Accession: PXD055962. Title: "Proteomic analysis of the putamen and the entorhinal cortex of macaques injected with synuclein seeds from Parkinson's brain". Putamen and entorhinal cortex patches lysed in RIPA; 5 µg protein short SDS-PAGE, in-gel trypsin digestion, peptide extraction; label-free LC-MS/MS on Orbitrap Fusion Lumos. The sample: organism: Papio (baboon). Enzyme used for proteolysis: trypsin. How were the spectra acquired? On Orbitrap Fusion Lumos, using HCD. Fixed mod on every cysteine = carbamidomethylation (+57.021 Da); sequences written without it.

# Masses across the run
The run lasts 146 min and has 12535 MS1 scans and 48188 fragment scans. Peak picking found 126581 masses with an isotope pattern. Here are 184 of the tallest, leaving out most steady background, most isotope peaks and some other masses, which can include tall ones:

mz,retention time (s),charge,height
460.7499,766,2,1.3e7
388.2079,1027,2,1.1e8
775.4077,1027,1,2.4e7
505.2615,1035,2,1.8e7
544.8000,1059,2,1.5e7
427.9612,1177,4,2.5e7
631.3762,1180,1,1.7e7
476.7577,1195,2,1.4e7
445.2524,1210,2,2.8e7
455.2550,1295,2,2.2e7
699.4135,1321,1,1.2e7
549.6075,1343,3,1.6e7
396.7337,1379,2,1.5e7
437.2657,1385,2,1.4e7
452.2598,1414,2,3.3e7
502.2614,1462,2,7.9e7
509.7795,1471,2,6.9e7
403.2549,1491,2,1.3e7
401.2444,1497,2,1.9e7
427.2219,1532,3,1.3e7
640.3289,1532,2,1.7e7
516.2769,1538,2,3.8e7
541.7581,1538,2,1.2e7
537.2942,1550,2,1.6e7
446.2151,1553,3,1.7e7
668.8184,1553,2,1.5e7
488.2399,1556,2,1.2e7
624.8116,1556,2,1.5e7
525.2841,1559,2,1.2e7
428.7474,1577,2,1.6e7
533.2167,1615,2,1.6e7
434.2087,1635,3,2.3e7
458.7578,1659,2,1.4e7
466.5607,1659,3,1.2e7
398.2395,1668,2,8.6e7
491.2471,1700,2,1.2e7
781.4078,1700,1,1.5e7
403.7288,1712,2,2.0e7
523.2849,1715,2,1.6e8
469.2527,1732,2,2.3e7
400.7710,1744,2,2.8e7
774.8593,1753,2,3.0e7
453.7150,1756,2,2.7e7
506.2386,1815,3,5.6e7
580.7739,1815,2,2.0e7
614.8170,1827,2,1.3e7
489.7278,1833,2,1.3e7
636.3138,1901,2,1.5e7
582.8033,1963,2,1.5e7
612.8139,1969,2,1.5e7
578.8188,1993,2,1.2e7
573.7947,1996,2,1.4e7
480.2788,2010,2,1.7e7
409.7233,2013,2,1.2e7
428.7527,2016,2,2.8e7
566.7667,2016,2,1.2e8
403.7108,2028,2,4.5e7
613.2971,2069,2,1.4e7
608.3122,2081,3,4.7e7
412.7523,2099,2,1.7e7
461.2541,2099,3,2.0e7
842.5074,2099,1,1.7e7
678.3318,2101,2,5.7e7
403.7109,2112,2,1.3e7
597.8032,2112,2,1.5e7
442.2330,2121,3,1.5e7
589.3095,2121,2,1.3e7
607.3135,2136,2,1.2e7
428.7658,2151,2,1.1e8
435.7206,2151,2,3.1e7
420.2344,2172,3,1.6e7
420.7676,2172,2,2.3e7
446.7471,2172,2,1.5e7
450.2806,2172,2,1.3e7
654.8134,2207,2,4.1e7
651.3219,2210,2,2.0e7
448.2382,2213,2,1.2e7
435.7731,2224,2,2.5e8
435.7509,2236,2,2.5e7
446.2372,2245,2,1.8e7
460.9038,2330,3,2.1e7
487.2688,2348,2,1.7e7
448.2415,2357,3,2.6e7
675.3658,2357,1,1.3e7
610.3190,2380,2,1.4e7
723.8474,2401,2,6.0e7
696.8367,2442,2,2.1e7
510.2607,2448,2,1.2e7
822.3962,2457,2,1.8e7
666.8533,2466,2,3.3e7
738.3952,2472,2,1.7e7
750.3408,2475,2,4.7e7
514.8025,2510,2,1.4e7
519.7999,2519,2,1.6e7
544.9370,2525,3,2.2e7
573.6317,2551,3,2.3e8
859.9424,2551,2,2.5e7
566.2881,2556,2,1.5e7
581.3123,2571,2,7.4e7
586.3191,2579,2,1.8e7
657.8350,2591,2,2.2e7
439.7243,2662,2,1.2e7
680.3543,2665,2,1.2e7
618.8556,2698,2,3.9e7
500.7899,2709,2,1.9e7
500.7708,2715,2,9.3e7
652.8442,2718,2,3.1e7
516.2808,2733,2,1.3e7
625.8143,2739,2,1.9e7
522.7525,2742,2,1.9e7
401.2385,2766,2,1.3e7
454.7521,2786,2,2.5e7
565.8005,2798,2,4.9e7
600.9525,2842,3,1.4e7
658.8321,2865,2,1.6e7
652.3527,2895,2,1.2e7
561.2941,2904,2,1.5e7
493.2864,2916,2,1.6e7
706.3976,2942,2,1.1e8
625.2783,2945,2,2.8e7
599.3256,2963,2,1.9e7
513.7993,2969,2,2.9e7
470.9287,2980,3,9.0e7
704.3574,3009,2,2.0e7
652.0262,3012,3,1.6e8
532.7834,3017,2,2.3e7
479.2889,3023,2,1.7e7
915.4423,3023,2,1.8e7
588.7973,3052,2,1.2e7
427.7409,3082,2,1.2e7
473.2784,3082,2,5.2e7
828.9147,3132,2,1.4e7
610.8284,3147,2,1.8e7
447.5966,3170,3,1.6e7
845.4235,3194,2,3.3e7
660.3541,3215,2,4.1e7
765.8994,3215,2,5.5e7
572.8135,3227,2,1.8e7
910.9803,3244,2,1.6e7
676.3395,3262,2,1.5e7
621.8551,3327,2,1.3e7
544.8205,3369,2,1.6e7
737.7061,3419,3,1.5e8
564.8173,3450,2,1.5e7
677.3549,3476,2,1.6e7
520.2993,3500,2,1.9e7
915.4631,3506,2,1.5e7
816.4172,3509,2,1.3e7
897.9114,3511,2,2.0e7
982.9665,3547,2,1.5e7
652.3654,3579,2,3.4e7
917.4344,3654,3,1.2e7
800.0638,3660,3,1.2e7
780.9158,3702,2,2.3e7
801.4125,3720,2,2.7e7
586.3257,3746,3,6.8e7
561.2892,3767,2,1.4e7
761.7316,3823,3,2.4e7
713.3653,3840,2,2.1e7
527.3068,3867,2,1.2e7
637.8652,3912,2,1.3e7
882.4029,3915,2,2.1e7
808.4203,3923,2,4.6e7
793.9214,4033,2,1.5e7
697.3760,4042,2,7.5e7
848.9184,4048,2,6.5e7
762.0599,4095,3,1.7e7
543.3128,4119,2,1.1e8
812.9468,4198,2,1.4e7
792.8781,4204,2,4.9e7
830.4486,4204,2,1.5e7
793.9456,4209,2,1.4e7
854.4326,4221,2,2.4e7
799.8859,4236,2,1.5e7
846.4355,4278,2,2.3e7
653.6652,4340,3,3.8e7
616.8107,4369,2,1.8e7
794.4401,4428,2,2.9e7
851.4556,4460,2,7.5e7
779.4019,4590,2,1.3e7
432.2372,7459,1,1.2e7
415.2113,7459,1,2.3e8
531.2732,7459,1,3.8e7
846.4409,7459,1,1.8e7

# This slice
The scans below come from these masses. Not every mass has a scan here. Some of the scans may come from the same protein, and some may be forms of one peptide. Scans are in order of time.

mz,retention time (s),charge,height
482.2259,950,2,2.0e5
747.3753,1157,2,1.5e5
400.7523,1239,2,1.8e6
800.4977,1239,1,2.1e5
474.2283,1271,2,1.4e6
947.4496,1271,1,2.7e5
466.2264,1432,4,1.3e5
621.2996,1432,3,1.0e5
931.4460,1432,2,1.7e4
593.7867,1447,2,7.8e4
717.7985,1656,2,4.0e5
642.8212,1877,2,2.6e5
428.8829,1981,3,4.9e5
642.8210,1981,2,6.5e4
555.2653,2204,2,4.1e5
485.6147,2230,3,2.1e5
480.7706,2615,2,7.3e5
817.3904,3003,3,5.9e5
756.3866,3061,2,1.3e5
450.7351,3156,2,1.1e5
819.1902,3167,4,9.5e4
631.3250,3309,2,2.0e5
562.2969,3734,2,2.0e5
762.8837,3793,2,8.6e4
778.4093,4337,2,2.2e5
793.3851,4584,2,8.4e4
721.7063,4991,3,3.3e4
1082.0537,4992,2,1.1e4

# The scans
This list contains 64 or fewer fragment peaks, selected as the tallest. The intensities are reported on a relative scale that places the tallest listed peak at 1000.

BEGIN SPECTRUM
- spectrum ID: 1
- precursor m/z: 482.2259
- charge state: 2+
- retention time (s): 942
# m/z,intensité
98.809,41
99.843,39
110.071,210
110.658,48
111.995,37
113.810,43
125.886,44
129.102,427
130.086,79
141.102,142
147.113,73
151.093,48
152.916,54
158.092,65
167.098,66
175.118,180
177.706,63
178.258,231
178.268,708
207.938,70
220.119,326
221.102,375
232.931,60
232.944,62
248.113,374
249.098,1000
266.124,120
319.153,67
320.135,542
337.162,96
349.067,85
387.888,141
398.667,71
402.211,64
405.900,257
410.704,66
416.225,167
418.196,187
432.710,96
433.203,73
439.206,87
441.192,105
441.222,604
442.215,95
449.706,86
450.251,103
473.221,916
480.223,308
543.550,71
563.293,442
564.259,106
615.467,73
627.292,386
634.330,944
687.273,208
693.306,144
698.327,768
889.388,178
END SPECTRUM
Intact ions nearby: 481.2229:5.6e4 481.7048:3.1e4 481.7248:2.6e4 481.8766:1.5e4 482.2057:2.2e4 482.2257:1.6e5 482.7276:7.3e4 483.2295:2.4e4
Annotation: {"y1": 175.118, "y4": 480.223, "y5": 627.292, "y6": 698.327, "y7^2": 418.196, "b2": 266.124, "b3": 337.162, "y1-NH3": 158.092, "y4-CH4SO": 416.225, "y5-CH4SO": 563.293, "y6-CH4SO": 634.330, "b2-H2O": 248.113, "b2-NH3": 249.098, "b3-H2O": 319.153, "b3-NH3": 320.135, "precursor-H2O^2": 473.221, "imm. H": 110.071}
Sequence: QHAFSM[Oxidation]AR, 99%

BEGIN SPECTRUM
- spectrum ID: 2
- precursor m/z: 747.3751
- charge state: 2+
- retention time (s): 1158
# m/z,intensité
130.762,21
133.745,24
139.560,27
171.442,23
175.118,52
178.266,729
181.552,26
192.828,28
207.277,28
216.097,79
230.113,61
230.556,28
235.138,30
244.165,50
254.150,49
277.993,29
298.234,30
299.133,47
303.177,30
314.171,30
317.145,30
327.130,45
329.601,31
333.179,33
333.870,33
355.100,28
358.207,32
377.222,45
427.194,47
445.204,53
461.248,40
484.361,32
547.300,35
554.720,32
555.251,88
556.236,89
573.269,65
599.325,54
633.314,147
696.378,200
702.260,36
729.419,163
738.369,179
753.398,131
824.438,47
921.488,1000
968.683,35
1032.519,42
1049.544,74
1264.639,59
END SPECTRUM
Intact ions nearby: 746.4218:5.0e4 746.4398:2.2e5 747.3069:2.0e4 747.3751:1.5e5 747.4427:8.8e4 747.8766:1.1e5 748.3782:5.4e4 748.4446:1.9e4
Annotation: {"y1": 175.118, "y2": 303.177, "y5": 599.325, "y6": 696.378, "y7": 753.398, "y8": 824.438, "y9": 921.488, "y9^2": 461.248, "y10": 1049.544, "y12": 1264.639, "b2": 230.113, "b3": 317.145, "b4": 445.204, "y10-NH3": 1032.519, "b3-H2O": 299.133, "b4-H2O": 427.194, "b5-H2O": 555.251, "b5-NH3": 556.236, "precursor-H2O^2": 738.369, "internal-SQ": 216.097}
Sequence: QTSQQPAGPPAQQR, 99%

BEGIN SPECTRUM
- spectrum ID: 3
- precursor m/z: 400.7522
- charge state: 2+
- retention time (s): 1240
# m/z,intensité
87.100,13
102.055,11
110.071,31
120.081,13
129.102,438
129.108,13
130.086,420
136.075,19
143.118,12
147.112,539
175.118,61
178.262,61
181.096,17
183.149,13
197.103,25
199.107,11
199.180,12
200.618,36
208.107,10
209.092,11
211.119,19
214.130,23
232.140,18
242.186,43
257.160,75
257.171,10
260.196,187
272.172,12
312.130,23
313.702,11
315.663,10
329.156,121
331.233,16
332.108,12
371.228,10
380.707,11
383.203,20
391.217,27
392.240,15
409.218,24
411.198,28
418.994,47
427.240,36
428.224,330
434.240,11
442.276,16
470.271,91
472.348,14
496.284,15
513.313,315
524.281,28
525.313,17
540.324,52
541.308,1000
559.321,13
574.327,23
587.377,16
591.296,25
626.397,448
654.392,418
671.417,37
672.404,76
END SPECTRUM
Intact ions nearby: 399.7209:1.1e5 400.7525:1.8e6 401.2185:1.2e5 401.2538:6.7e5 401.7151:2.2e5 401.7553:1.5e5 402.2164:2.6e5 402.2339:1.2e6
Annotation: {"y1": 147.112, "y2": 260.196, "y4": 472.348, "y5": 587.377, "b2": 214.130, "b3": 329.156, "b4": 428.224, "b5": 541.308, "b6": 654.392, "y1-H2O": 129.102, "y1-NH3": 130.086, "y2-H2O": 242.186, "b2-NH3": 197.103, "b3-NH3": 312.130, "b4-NH3": 411.198, "b5-NH3": 524.281, "a5": 513.313, "a6": 626.397, "precursor-NH3^2": 392.240}
Sequence: GRDVILK, 95%

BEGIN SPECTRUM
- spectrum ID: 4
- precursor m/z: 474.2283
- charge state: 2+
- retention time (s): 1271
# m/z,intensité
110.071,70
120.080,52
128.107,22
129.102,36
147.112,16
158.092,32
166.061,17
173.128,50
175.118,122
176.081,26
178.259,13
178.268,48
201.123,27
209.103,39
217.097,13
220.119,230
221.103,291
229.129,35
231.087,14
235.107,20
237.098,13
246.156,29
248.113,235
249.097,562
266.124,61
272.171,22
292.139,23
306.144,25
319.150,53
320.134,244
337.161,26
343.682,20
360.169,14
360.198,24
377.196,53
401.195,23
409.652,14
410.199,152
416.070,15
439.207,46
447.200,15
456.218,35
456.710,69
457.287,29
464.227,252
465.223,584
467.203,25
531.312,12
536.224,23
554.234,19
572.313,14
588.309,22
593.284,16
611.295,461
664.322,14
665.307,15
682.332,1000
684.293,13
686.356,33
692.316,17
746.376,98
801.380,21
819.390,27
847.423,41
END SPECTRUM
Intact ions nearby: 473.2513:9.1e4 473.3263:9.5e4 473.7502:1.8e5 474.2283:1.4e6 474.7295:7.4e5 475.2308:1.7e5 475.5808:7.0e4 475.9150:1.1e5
Compared with scan 1, this peptide measures about 16.00 Da lighter. The peaks in common include that scan's b2, b3 and y1. Shifted by that mass, divided by the ion's charge: that scan's y4 to 464.227, y5 to 611.295, y6 to 682.332, y7^2 to 410.199.
Annotation: {"y1": 175.118, "y2": 246.156, "y3": 377.196, "y4": 464.227, "y5": 611.295, "y6": 682.332, "y7": 819.390, "y7^2": 410.199, "b2": 266.124, "b3": 337.161, "y1-NH3": 158.092, "y2-NH3": 229.129, "y3-NH3": 360.169, "y4-NH3": 447.200, "y5-H2O": 593.284, "y6-H2O": 664.322, "y6-NH3": 665.307, "y7-H2O": 801.380, "y7-H2O^2": 401.195, "b2-H2O": 248.113, "b2-NH3": 249.097, "b3-H2O": 319.150, "b3-NH3": 320.134, "b4-NH3": 467.203, "b5-NH3": 554.234, "b6-H2O": 684.293, "precursor-H2O^2": 465.223, "internal-HA": 209.103, "internal-FS-H2O": 217.097, "internal-FS": 235.107, "internal-AFS": 306.144, "imm. H": 110.071, "imm. F": 120.080}
Sequence: QHAFSMAR, 99%
Looks chimeric with: VTGTLDANR (2+, m/z 473.75): b2 201.123, y3 360.198, y5 588.309, y7 746.376, y8 847.423

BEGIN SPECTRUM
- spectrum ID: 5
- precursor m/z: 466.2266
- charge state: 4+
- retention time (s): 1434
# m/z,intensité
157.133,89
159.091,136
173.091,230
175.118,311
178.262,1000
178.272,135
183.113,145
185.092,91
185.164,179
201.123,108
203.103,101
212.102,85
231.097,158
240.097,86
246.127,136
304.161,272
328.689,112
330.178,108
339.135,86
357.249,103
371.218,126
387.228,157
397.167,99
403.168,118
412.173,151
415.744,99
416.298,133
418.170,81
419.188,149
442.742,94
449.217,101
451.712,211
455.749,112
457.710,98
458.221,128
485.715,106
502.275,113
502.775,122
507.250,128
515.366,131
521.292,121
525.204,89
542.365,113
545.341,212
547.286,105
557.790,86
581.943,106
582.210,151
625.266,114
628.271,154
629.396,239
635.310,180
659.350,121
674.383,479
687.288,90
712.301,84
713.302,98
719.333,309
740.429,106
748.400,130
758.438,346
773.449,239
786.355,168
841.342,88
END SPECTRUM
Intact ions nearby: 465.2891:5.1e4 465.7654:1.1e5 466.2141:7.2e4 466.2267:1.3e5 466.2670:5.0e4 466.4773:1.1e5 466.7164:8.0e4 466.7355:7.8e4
Annotation: {"y3": 416.298, "y4": 545.341, "y5": 674.383, "y6": 773.449, "y6^2": 387.228, "y8^2": 502.275, "y5-H2O^2": 328.689, "y7-H2O^2": 442.742, "y9-H2O^2": 557.790, "b2-H2O": 240.097, "b5-H2O": 625.266, "b6-H2O": 712.301, "b7-H2O": 841.342, "y8^2+i": 502.775}
Sequence: EQNRDSETEVEELRK, 90%

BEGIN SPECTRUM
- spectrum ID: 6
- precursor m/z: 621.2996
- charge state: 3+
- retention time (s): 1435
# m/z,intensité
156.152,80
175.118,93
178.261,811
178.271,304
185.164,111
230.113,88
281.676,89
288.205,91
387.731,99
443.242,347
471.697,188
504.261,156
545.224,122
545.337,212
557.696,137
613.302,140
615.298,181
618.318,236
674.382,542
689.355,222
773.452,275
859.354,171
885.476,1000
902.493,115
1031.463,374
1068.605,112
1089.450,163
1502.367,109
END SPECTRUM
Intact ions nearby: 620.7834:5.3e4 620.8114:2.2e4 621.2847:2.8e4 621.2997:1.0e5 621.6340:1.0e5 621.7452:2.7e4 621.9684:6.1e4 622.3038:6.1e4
The same neutral mass as scan 5, at another charge and at about the same time. The peaks in common include scan 5's y4, y5 and y6.
Annotation: {"y4": 545.337, "y5": 674.382, "y6": 773.452, "y7": 902.493, "b7": 859.354, "b9": 1089.450, "b9^2": 545.224, "y7-NH3^2": 443.242, "b8-H2O^2": 471.697, "a2": 230.113, "precursor-H2O^3": 615.298}
Sequence: EQNRDSETEVEELRK, 90%

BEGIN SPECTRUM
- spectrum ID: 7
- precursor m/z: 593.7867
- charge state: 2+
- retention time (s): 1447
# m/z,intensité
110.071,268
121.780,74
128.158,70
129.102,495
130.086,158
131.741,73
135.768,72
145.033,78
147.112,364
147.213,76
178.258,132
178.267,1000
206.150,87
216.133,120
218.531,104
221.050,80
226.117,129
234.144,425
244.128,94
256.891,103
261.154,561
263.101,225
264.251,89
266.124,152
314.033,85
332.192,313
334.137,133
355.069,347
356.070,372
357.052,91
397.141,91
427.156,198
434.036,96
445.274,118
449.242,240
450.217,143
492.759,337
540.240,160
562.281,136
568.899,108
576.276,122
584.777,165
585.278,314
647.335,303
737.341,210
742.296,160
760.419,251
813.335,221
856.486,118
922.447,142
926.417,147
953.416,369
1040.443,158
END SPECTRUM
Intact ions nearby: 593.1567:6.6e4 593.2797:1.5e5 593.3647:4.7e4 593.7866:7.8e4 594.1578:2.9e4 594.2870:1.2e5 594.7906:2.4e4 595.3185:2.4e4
Annotation: {"y1": 147.112, "y2": 261.154, "y4": 445.274, "y6": 647.335, "y7": 760.419, "y8^2": 449.242, "y9^2": 492.759, "b4": 427.156, "b5": 540.240, "b7": 742.296, "b8": 813.335, "b9": 926.417, "y1-H2O": 129.102, "y1-NH3": 130.086, "y2-NH3": 244.128, "precursor-H2O^2": 584.777, "precursor-NH3^2": 585.278, "imm. H": 110.071}
Sequence: SDSHLSDALNK, 99%

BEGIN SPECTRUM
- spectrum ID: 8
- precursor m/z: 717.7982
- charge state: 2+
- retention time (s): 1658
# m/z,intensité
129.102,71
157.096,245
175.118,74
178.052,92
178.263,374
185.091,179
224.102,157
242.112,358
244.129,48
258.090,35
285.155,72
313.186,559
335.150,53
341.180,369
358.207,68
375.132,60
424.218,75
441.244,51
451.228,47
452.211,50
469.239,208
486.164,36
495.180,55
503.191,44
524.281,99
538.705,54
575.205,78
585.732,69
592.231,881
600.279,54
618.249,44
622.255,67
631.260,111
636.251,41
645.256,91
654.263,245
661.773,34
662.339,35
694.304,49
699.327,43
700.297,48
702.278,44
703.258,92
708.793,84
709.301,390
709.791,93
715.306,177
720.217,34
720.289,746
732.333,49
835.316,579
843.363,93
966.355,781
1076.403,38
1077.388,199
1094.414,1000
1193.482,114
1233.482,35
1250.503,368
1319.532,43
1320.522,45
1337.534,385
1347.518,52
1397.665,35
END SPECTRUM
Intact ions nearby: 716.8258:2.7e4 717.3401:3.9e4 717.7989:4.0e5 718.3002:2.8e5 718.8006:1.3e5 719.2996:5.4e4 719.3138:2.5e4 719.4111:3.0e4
Annotation: {"y1": 175.118, "y2": 335.150, "y3": 495.180, "y4": 592.231, "y5": 720.289, "y6": 835.316, "y7": 966.355, "y8": 1094.414, "y9": 1193.482, "y10": 1250.503, "y11": 1337.534, "b2": 185.091, "b3": 242.112, "b4": 341.180, "b5": 469.239, "b6": 600.279, "b7": 715.306, "b8": 843.363, "y4-NH3": 575.205, "y5-NH3": 703.258, "y8-H2O": 1076.403, "y8-NH3": 1077.388, "y8-H2O^2": 538.705, "y10-NH3": 1233.482, "y11-H2O": 1319.532, "b3-H2O": 224.102, "b5-H2O": 451.228, "b5-NH3": 452.211, "a2": 157.096, "a4": 313.186, "a5": 441.244, "precursor-H2O^2": 708.793, "internal-SGV": 244.129, "internal-PC": 258.090, "internal-GVQ": 285.155, "internal-QMD": 375.132, "internal-QMDQ": 503.191}
Sequence: PSGVQMDQPCCR, 99%

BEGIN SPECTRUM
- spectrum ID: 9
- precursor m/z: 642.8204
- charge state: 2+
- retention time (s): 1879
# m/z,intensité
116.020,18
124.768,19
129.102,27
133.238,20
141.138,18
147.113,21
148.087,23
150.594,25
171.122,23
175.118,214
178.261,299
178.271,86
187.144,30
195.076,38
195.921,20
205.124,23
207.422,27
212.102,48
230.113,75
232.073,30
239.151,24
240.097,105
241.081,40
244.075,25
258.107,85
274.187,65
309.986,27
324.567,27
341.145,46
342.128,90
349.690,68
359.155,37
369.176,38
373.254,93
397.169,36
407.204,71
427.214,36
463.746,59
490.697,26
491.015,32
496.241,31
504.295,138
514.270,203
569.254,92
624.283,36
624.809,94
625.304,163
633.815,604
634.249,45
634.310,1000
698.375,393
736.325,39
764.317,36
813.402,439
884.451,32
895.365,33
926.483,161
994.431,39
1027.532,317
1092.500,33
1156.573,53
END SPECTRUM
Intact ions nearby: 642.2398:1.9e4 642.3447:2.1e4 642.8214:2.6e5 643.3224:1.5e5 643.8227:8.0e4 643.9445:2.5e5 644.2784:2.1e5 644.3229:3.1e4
Annotation: {"y1": 175.118, "y2": 274.187, "y3": 373.254, "y4": 504.295, "y6": 698.375, "y6^2": 349.690, "y7": 813.402, "y7^2": 407.204, "y8": 926.483, "y8^2": 463.746, "y9": 1027.532, "y9^2": 514.270, "y10": 1156.573, "b2": 258.107, "b3": 359.155, "b2-H2O": 240.097, "b2-NH3": 241.081, "b3-H2O": 341.145, "b3-NH3": 342.128, "b5-H2O": 569.254, "b7-NH3": 764.317, "b8-NH3": 895.365, "b9-NH3": 994.431, "b10-H2O": 1092.500, "a2": 230.113, "precursor-H2O^2": 633.815, "precursor-NH3^2": 634.310}
Sequence: QETLDGHMVVR, 99%

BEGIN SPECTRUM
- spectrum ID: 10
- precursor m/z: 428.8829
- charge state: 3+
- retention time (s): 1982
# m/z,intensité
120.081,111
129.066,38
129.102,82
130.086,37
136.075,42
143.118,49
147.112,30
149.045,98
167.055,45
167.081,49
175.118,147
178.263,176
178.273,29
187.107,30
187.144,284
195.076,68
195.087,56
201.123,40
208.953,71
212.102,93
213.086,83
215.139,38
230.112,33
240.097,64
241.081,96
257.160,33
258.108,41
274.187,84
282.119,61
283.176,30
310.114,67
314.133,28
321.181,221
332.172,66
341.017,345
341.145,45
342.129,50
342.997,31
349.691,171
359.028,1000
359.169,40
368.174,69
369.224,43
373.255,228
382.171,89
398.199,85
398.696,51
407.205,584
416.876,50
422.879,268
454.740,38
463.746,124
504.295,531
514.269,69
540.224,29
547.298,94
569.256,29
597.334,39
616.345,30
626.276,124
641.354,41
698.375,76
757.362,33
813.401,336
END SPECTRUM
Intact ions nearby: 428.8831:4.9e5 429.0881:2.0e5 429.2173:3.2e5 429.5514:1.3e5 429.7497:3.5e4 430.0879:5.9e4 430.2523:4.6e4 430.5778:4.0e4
The same neutral mass as scan 9, in a different charge state, but 2 min later. The peaks in common include that scan's y3, y4, y6, y6^2, y7, y7^2, y8^2 and y9^2.
Annotation: {"y1": 175.118, "y2": 274.187, "y3": 373.255, "y4": 504.295, "y5": 641.354, "y5^2": 321.181, "y6": 698.375, "y6^2": 349.691, "y7": 813.401, "y7^2": 407.205, "y8^2": 463.746, "y9^2": 514.269, "b2": 258.108, "y2-NH3": 257.160, "y7-H2O^2": 398.199, "y7-NH3^2": 398.696, "y8-H2O^2": 454.740, "b2-H2O": 240.097, "b2-NH3": 241.081, "b3-H2O": 341.145, "b3-NH3": 342.129, "b5-H2O": 569.256, "b6-H2O": 626.276, "b7-H2O^2": 382.171, "a2": 230.112, "precursor-H2O^3": 422.879, "internal-TL-CO": 187.144, "internal-GH": 195.087, "internal-TL": 215.139, "internal-DGH": 310.114, "internal-HMV": 368.174}
Sequence: QETLDGHMVVR, 99%

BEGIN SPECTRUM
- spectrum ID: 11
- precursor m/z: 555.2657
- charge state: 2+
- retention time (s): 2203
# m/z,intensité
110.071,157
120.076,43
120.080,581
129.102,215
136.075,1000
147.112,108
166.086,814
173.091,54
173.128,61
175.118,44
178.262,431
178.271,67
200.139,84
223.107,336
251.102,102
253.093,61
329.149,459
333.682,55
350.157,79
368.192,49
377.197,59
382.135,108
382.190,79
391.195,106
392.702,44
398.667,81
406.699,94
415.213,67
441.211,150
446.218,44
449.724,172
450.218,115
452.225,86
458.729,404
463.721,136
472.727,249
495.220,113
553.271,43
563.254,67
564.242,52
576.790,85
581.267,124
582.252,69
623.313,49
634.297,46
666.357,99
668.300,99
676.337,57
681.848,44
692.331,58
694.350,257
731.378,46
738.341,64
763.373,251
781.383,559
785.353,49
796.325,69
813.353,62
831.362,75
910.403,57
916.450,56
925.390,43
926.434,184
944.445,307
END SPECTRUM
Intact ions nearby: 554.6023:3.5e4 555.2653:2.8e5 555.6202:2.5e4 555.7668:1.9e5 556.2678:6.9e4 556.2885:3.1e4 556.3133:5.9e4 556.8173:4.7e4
Annotation: {"y1": 166.086, "y2": 329.149, "b2": 200.139, "b4": 452.225, "b5": 581.267, "b6": 694.350, "b7": 781.383, "b7^2": 391.195, "b8": 944.445, "b8^2": 472.727, "b5-H2O": 563.254, "b5-NH3": 564.242, "b6-H2O": 676.337, "b7-H2O": 763.373, "b7-H2O^2": 382.190, "b8-H2O": 926.434, "b8-H2O^2": 463.721, "a5": 553.271, "a6": 666.357, "a8": 916.450, "internal-SY-CO": 223.107, "internal-SY": 251.102, "internal-HD": 253.093, "internal-HDE": 382.135, "internal-HDEL": 495.220, "imm. H": 110.071, "imm. F": 120.080, "imm. Y": 136.075}
Sequence: AKHDELSYF, 99%

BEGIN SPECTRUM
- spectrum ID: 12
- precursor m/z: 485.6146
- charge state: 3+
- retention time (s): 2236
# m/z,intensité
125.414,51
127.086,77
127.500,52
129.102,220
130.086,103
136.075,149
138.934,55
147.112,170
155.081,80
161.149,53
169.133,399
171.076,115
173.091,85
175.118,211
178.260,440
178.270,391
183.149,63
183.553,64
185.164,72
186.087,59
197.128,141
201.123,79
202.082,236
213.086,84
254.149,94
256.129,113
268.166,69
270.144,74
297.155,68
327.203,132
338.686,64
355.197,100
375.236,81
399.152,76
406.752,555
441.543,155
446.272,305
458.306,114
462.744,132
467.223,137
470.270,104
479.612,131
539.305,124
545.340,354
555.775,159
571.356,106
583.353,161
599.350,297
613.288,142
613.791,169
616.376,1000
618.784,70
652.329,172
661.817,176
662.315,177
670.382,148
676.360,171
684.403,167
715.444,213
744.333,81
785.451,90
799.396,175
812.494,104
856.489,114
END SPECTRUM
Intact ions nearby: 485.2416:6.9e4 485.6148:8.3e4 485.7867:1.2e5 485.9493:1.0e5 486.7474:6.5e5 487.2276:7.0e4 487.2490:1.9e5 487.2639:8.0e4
Annotation: {"y1": 147.112, "y4": 470.270, "y5": 583.353, "y6": 684.403, "y7": 785.451, "y8": 856.489, "b5": 599.350, "b6": 670.382, "y1-H2O": 129.102, "y1-NH3": 130.086, "b2-NH3^2": 127.086, "a5": 571.356, "precursor-H2O^3": 479.612}
Sequence: RLESIATTLVSHK, 99%

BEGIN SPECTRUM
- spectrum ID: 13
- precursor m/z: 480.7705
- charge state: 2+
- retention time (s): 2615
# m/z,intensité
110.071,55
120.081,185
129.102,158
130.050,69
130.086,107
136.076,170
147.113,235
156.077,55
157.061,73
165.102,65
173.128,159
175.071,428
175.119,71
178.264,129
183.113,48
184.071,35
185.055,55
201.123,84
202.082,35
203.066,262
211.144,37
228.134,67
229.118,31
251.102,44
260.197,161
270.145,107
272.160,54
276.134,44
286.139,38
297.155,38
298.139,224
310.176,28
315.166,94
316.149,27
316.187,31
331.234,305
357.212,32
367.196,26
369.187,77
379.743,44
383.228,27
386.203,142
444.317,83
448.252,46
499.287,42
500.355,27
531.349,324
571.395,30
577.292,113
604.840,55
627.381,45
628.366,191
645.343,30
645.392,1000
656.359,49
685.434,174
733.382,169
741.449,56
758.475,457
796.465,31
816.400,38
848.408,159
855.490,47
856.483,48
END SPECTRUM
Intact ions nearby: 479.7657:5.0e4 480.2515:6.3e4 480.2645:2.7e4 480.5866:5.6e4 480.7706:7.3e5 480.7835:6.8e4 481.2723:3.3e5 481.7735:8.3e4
Annotation: {"y1": 147.113, "y2": 260.197, "y3": 331.234, "y4": 444.317, "y5": 531.349, "y6": 645.392, "y7": 758.475, "y7^2": 379.743, "b2": 203.066, "b3": 316.149, "y1-H2O": 129.102, "y1-NH3": 130.086, "y6-H2O": 627.381, "y6-NH3": 628.366, "y7-NH3": 741.449, "b2-H2O": 185.055, "b3-H2O": 298.139, "a2": 175.071, "internal-SL-CO": 173.128, "internal-SL-H2O": 183.113, "internal-NS-H2O": 184.071, "internal-SL": 201.123, "internal-NS": 202.082, "internal-LN": 228.134, "internal-SIA": 272.160, "internal-SLN-H2O": 297.155, "internal-SLN": 315.166, "internal-NSIA": 386.203}
Sequence: DSLNSIALK, 99%

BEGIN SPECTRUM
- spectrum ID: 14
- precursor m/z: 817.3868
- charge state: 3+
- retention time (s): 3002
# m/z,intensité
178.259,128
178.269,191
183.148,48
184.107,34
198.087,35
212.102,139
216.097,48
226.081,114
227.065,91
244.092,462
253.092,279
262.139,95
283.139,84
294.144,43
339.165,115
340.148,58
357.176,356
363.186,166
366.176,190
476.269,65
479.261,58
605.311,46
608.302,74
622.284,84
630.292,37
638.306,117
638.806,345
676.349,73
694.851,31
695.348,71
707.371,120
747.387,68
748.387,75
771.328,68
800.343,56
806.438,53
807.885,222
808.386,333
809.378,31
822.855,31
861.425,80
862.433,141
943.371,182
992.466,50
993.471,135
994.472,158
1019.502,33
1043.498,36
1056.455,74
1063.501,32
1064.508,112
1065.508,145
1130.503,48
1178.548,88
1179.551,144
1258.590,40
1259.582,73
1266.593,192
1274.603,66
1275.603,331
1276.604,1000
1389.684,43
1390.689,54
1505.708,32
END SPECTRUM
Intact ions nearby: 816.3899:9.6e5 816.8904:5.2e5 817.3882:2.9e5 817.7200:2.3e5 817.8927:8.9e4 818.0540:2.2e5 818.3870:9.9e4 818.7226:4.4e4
Annotation: {"y2": 262.139, "y6": 771.328, "y8": 943.371, "y9": 1056.455, "y11": 1266.593, "y15^2": 822.855, "b2": 253.092, "b3": 366.176, "b4": 479.261, "b5": 608.302, "b6": 707.371, "b7": 806.438}
Sequence: DHIIEVVGSSM[Oxidation]PLIGDHQDEDK, 99%
Looks chimeric with: QDLPNAMNAAEITDK (2+, m/z 815.89): b2 244.092, b3 357.176, y3 363.186, y4 476.269, y5 605.311, y6 676.349, y7 747.387, y8 861.425, y9 992.466, y10 1063.501, y12 1274.603

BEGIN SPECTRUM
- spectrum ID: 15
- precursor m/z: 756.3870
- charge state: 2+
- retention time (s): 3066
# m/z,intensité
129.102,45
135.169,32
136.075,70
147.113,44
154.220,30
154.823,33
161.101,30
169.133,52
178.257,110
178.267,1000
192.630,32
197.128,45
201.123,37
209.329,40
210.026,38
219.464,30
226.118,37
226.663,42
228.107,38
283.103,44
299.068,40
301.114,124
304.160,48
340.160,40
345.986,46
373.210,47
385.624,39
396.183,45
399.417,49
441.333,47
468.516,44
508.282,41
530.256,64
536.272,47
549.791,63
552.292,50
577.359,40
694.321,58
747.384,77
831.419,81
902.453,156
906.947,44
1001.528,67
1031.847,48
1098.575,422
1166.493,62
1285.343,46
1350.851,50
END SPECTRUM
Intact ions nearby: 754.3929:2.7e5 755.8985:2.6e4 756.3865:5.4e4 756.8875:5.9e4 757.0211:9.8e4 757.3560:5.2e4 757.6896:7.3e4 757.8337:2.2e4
Annotation: {"y2": 304.160, "y4": 530.256, "y7": 831.419, "y8": 902.453, "y9": 1001.528, "y10": 1098.575, "y10^2": 549.791, "b3": 301.114, "b3-H2O": 283.103, "b4-H2O": 396.183, "precursor-H2O^2": 747.384, "internal-ASLT": 373.210}
Sequence: QGDLPVASLTPEER, 99%

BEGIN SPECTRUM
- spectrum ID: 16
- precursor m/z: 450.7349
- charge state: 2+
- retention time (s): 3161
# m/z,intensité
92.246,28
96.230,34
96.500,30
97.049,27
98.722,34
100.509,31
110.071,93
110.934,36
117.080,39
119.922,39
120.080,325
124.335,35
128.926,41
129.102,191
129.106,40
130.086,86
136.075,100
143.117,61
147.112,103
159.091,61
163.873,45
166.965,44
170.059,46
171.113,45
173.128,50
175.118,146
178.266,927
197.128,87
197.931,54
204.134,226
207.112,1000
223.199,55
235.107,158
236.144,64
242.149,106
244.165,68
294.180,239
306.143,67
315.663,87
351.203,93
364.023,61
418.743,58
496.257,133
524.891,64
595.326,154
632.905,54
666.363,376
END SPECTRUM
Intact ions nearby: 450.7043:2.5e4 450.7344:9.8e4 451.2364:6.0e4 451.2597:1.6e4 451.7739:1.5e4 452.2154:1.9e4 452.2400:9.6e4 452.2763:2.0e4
Annotation: {"y1": 147.112, "y2": 294.180, "y4": 496.257, "y5": 595.326, "y6": 666.363, "b2": 235.107, "b3": 306.143, "y1-H2O": 129.102, "y1-NH3": 130.086, "a2": 207.112, "internal-AV-CO": 143.117, "internal-AV": 171.113, "internal-AVA": 242.149, "imm. F": 120.080}
Sequence: SFAVAMFK, 99%

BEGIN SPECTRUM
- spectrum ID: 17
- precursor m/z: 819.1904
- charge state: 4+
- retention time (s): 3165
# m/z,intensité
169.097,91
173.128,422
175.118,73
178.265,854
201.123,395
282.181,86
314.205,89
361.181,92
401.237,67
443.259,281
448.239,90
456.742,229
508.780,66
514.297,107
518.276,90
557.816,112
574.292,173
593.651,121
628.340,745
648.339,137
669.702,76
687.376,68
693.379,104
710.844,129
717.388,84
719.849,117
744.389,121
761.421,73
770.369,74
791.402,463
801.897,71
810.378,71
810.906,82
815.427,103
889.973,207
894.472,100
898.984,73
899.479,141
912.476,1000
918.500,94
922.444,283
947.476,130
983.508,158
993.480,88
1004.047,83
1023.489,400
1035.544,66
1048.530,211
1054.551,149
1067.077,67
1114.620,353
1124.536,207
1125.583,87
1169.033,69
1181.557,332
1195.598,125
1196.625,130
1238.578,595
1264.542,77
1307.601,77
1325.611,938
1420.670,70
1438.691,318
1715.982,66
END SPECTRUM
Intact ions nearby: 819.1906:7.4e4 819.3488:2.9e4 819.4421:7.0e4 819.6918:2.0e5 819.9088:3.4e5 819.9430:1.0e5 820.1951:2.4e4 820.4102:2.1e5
Annotation: {"y4": 443.259, "y5": 514.297, "y7": 744.389, "y8": 815.427, "y9": 912.476, "y9^2": 456.742, "y10": 983.508, "y11": 1054.551, "y12": 1125.583, "y13": 1196.625, "b2": 169.097, "b10": 918.500, "b12": 1114.620, "b12^2": 557.816, "b20^2": 898.984, "b22^2": 1004.047, "y2-NH3": 201.123, "y9-H2O": 894.472, "b20-H2O^2": 889.973, "internal-PLA": 282.181, "b20^2+i": 899.479}
Sequence: APPASKPTPAPVPTPTGAASPLAAAAAPATEAPQAK, 90%

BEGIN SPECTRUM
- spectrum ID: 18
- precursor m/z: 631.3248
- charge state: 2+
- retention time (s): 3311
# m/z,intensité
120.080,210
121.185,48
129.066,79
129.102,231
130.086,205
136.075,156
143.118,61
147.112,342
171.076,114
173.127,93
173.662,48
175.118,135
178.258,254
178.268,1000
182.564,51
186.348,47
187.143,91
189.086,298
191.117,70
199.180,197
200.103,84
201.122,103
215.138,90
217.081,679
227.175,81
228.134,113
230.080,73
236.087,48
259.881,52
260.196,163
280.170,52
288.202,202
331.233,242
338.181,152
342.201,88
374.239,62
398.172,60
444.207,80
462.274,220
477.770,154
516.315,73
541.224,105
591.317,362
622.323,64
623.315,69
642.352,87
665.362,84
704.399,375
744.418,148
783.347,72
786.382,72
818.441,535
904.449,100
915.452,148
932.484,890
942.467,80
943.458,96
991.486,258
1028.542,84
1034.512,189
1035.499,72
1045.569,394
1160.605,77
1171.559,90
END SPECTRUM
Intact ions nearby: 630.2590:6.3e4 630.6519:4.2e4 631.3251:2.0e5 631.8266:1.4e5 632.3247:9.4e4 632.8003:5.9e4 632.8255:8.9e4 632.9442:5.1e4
Annotation: {"y1": 147.112, "y2": 260.196, "y3": 331.233, "y4": 462.274, "y5": 591.317, "y6": 704.399, "y7": 818.441, "y8": 932.484, "y9": 1045.569, "y10": 1160.605, "b2": 217.081, "b4": 444.207, "y1-H2O": 129.102, "y1-NH3": 130.086, "y8-NH3": 915.452, "y9-NH3": 1028.542, "b5-NH3": 541.224, "b7-NH3": 783.347, "a2": 189.086, "precursor-H2O^2": 622.323, "internal-LN": 228.134}
Sequence: TDLNNLEMAIK, 99%
Looks chimeric with: LGVSCEVIDLR (2+, m/z 630.83): y1 175.118, y2 288.202, y4 516.315, y6 744.418, y7 904.449, y8 991.486

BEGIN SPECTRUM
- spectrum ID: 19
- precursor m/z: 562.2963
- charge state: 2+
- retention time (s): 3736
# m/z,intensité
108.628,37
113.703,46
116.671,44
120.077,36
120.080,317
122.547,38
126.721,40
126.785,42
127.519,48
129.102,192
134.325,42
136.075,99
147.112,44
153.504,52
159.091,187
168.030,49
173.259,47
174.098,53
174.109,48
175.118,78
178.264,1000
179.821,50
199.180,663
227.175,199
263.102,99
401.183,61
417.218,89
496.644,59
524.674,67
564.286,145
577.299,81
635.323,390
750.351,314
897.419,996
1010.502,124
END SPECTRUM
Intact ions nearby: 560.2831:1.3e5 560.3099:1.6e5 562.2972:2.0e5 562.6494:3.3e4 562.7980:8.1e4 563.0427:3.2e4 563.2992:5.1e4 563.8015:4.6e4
Annotation: {"y1": 175.118, "y3": 417.218, "y4": 564.286, "y5": 635.323, "y6": 750.351, "y7": 897.419, "y8": 1010.502, "b2": 227.175, "a2": 199.180, "internal-FD": 263.102, "imm. F": 120.080}
Sequence: LLFDAFNQR, 99%

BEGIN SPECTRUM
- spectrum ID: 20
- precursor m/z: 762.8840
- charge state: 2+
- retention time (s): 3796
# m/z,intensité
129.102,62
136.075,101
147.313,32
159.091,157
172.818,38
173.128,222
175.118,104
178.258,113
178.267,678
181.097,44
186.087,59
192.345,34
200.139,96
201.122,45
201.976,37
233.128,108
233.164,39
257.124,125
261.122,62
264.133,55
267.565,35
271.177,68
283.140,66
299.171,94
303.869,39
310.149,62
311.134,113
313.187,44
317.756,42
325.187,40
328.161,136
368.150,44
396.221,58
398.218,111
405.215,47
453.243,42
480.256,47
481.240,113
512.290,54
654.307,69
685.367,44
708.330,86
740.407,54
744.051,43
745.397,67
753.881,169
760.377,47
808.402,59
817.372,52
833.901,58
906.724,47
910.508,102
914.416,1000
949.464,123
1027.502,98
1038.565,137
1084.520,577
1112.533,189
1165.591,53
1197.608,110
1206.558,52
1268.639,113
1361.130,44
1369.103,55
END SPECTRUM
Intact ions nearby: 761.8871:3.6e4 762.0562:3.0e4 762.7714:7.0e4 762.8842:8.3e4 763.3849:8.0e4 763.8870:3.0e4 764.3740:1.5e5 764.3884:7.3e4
Annotation: {"y1": 175.118, "y5": 654.307, "y6": 817.372, "y7": 914.416, "y8": 1027.502, "y9": 1084.520, "y10": 1197.608, "y11": 1268.639, "b2": 186.087, "b3": 257.124, "b4": 328.161, "b4-H2O": 310.149, "b4-NH3": 311.134, "b6-H2O": 480.256, "b6-NH3": 481.240, "precursor-H2O^2": 753.881, "internal-PY-CO": 233.128, "internal-PY": 261.122, "internal-GAAI": 313.187, "imm. Y": 136.075}
Sequence: QGAAIGIPYFTACR, 99%

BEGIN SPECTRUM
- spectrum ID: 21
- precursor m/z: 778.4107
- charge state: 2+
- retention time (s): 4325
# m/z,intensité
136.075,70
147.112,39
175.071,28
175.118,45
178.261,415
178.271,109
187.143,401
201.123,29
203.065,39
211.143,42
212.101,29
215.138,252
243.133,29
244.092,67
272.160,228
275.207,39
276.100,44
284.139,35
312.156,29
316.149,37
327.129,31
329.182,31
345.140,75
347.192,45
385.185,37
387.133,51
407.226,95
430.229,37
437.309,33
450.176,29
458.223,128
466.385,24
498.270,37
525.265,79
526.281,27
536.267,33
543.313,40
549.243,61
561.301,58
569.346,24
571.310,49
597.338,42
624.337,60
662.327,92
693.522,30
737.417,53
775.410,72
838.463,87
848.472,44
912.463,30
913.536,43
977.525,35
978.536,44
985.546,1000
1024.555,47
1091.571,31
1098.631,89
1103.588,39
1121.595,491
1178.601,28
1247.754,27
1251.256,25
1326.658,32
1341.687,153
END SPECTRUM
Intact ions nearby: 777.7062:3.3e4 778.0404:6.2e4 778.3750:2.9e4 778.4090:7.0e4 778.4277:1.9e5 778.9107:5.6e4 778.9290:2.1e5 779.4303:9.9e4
Annotation: {"y1": 147.112, "y5": 525.265, "y6": 624.337, "y7": 737.417, "y8": 838.463, "y10": 1121.595, "y10^2": 561.301, "y12": 1341.687, "b2": 215.138, "b3": 272.160, "y10-H2O": 1103.588, "a2": 187.143, "internal-PWT": 385.185, "internal-PWTL": 498.270, "internal-PWTLV": 597.338, "imm. Y": 136.075}
Sequence: TIGYPWTLVYGTGK, 99%
Looks chimeric with: LTDQLPLIIVCDR (2+, m/z 778.43): y1 175.118, y3 450.176, b4 458.223, y4 549.243, b5 571.310, y5 662.327, y6 775.410, y8 985.546, y9 1098.631

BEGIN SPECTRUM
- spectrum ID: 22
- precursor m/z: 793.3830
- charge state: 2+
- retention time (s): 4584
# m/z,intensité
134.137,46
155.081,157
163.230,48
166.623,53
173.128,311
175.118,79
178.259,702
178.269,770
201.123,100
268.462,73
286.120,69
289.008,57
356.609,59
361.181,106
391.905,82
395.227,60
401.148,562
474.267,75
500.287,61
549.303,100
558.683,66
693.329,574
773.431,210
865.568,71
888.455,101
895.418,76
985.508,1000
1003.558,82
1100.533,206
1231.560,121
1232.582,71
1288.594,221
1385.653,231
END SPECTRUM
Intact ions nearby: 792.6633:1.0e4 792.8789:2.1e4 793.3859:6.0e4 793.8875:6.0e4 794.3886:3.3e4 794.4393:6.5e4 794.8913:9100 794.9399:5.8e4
Annotation: {"y1": 175.118, "y3": 361.181, "y4": 474.267, "y6": 773.431, "y7": 888.455, "y8": 985.508, "y9": 1100.533, "y10": 1231.560, "y11": 1288.594, "y12": 1385.653, "y12^2": 693.329, "b2": 201.123, "a2": 173.128, "internal-PG": 155.081, "internal-PGM": 286.120, "internal-PGMD": 401.148}
Sequence: SLPGMDPDWLIGER, 99%

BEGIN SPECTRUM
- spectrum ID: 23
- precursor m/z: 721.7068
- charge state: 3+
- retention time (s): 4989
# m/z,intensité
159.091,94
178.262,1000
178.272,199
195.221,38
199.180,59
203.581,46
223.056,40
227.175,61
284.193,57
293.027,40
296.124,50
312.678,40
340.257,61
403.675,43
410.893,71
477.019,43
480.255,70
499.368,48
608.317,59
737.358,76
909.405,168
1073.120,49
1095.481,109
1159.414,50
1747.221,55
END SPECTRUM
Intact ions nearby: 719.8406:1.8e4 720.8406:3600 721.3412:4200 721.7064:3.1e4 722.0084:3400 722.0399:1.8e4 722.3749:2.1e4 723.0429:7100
Annotation: {"y4": 480.255, "y5": 608.317, "y6": 737.358, "y8": 909.405, "y9": 1095.481, "b2": 227.175, "b3": 340.257, "a2": 199.180, "imm. W": 159.091}
Sequence: ILLLGTAVESAWGDEQSAFR, 90%

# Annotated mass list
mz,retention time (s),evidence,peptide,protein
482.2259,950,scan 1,QHAFSM[Oxidation]AR,SYN1
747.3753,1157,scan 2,QTSQQPAGPPAQQR,SYN1
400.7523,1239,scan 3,GRDVILK,NCAM1
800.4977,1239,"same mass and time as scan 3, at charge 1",GRDVILK,NCAM1
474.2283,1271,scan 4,QHAFSMAR,SYN1
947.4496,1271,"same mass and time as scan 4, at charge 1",QHAFSMAR,SYN1
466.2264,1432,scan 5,EQNRDSETEVEELRK,OXR1
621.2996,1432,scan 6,EQNRDSETEVEELRK,OXR1
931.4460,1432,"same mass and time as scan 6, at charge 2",EQNRDSETEVEELRK,OXR1
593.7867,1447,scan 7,SDSHLSDALNK,ACADVL
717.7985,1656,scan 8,PSGVQMDQPCCR,SH3GL2
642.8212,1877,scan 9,QETLDGHMVVR,NCAM1
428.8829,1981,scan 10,QETLDGHMVVR,NCAM1
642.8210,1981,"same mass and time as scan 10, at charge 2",QETLDGHMVVR,NCAM1
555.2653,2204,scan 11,AKHDELSYF,Cystatin-B (A0A096NIL5)
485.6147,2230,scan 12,RLESIATTLVSHK,ANKFY1
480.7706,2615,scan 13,DSLNSIALK,OXR1
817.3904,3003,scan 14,DHIIEVVGSSM[Oxidation]PLIGDHQDEDK,SYN1
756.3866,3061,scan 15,QGDLPVASLTPEER,EPM2AIP1
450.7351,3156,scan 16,SFAVAMFK,ACADVL
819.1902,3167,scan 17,APPASKPTPAPVPTPTGAASPLAAAAAPATEAPQAK,NCAM1
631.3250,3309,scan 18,TDLNNLEMAIK,OXR1
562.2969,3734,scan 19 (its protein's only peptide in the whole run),LLFDAFNQR,PHAF1 (rests on one peptide)
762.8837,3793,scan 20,QGAAIGIPYFTACR,CRYZ
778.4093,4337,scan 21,TIGYPWTLVYGTGK,OXR1
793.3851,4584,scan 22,SLPGMDPDWLIGER,SH3GLB2
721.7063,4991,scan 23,ILLLGTAVESAWGDEQSAFR,GJA1
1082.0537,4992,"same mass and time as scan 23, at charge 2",ILLLGTAVESAWGDEQSAFR,GJA1

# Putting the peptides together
- Scans 1, 2, 4 and 14: 3 peptides of Synapsin-1 (SYN1, A0A096NAC9, Papio anubis). These scans cover residues 187-194, 382-403 and 447-460 of its 705 residues.
- Scans 3, 9, 10 and 17: 3 peptides of Neural cell adhesion molecule 1 (NCAM1, A0A2I3NI70, Papio anubis). These scans cover residues 208-214, 415-425 and 1008-1043 of its 1187 residues.
- Scans 5, 6, 13, 18 and 21: 4 peptides of Oxidation resistance protein 1 (OXR1, A0A2I3N8P9, Papio anubis). These scans cover residues 106-114, 412-422, 490-504 and 730-743 of its 873 residues.
- Scans 7 and 16: 2 peptides of Very long-chain specific acyl-CoA dehydrogenase, mitochondrial (ACADVL, A0A096P2M9, Papio anubis). These scans cover residues 52-62 and 72-79 of its 655 residues.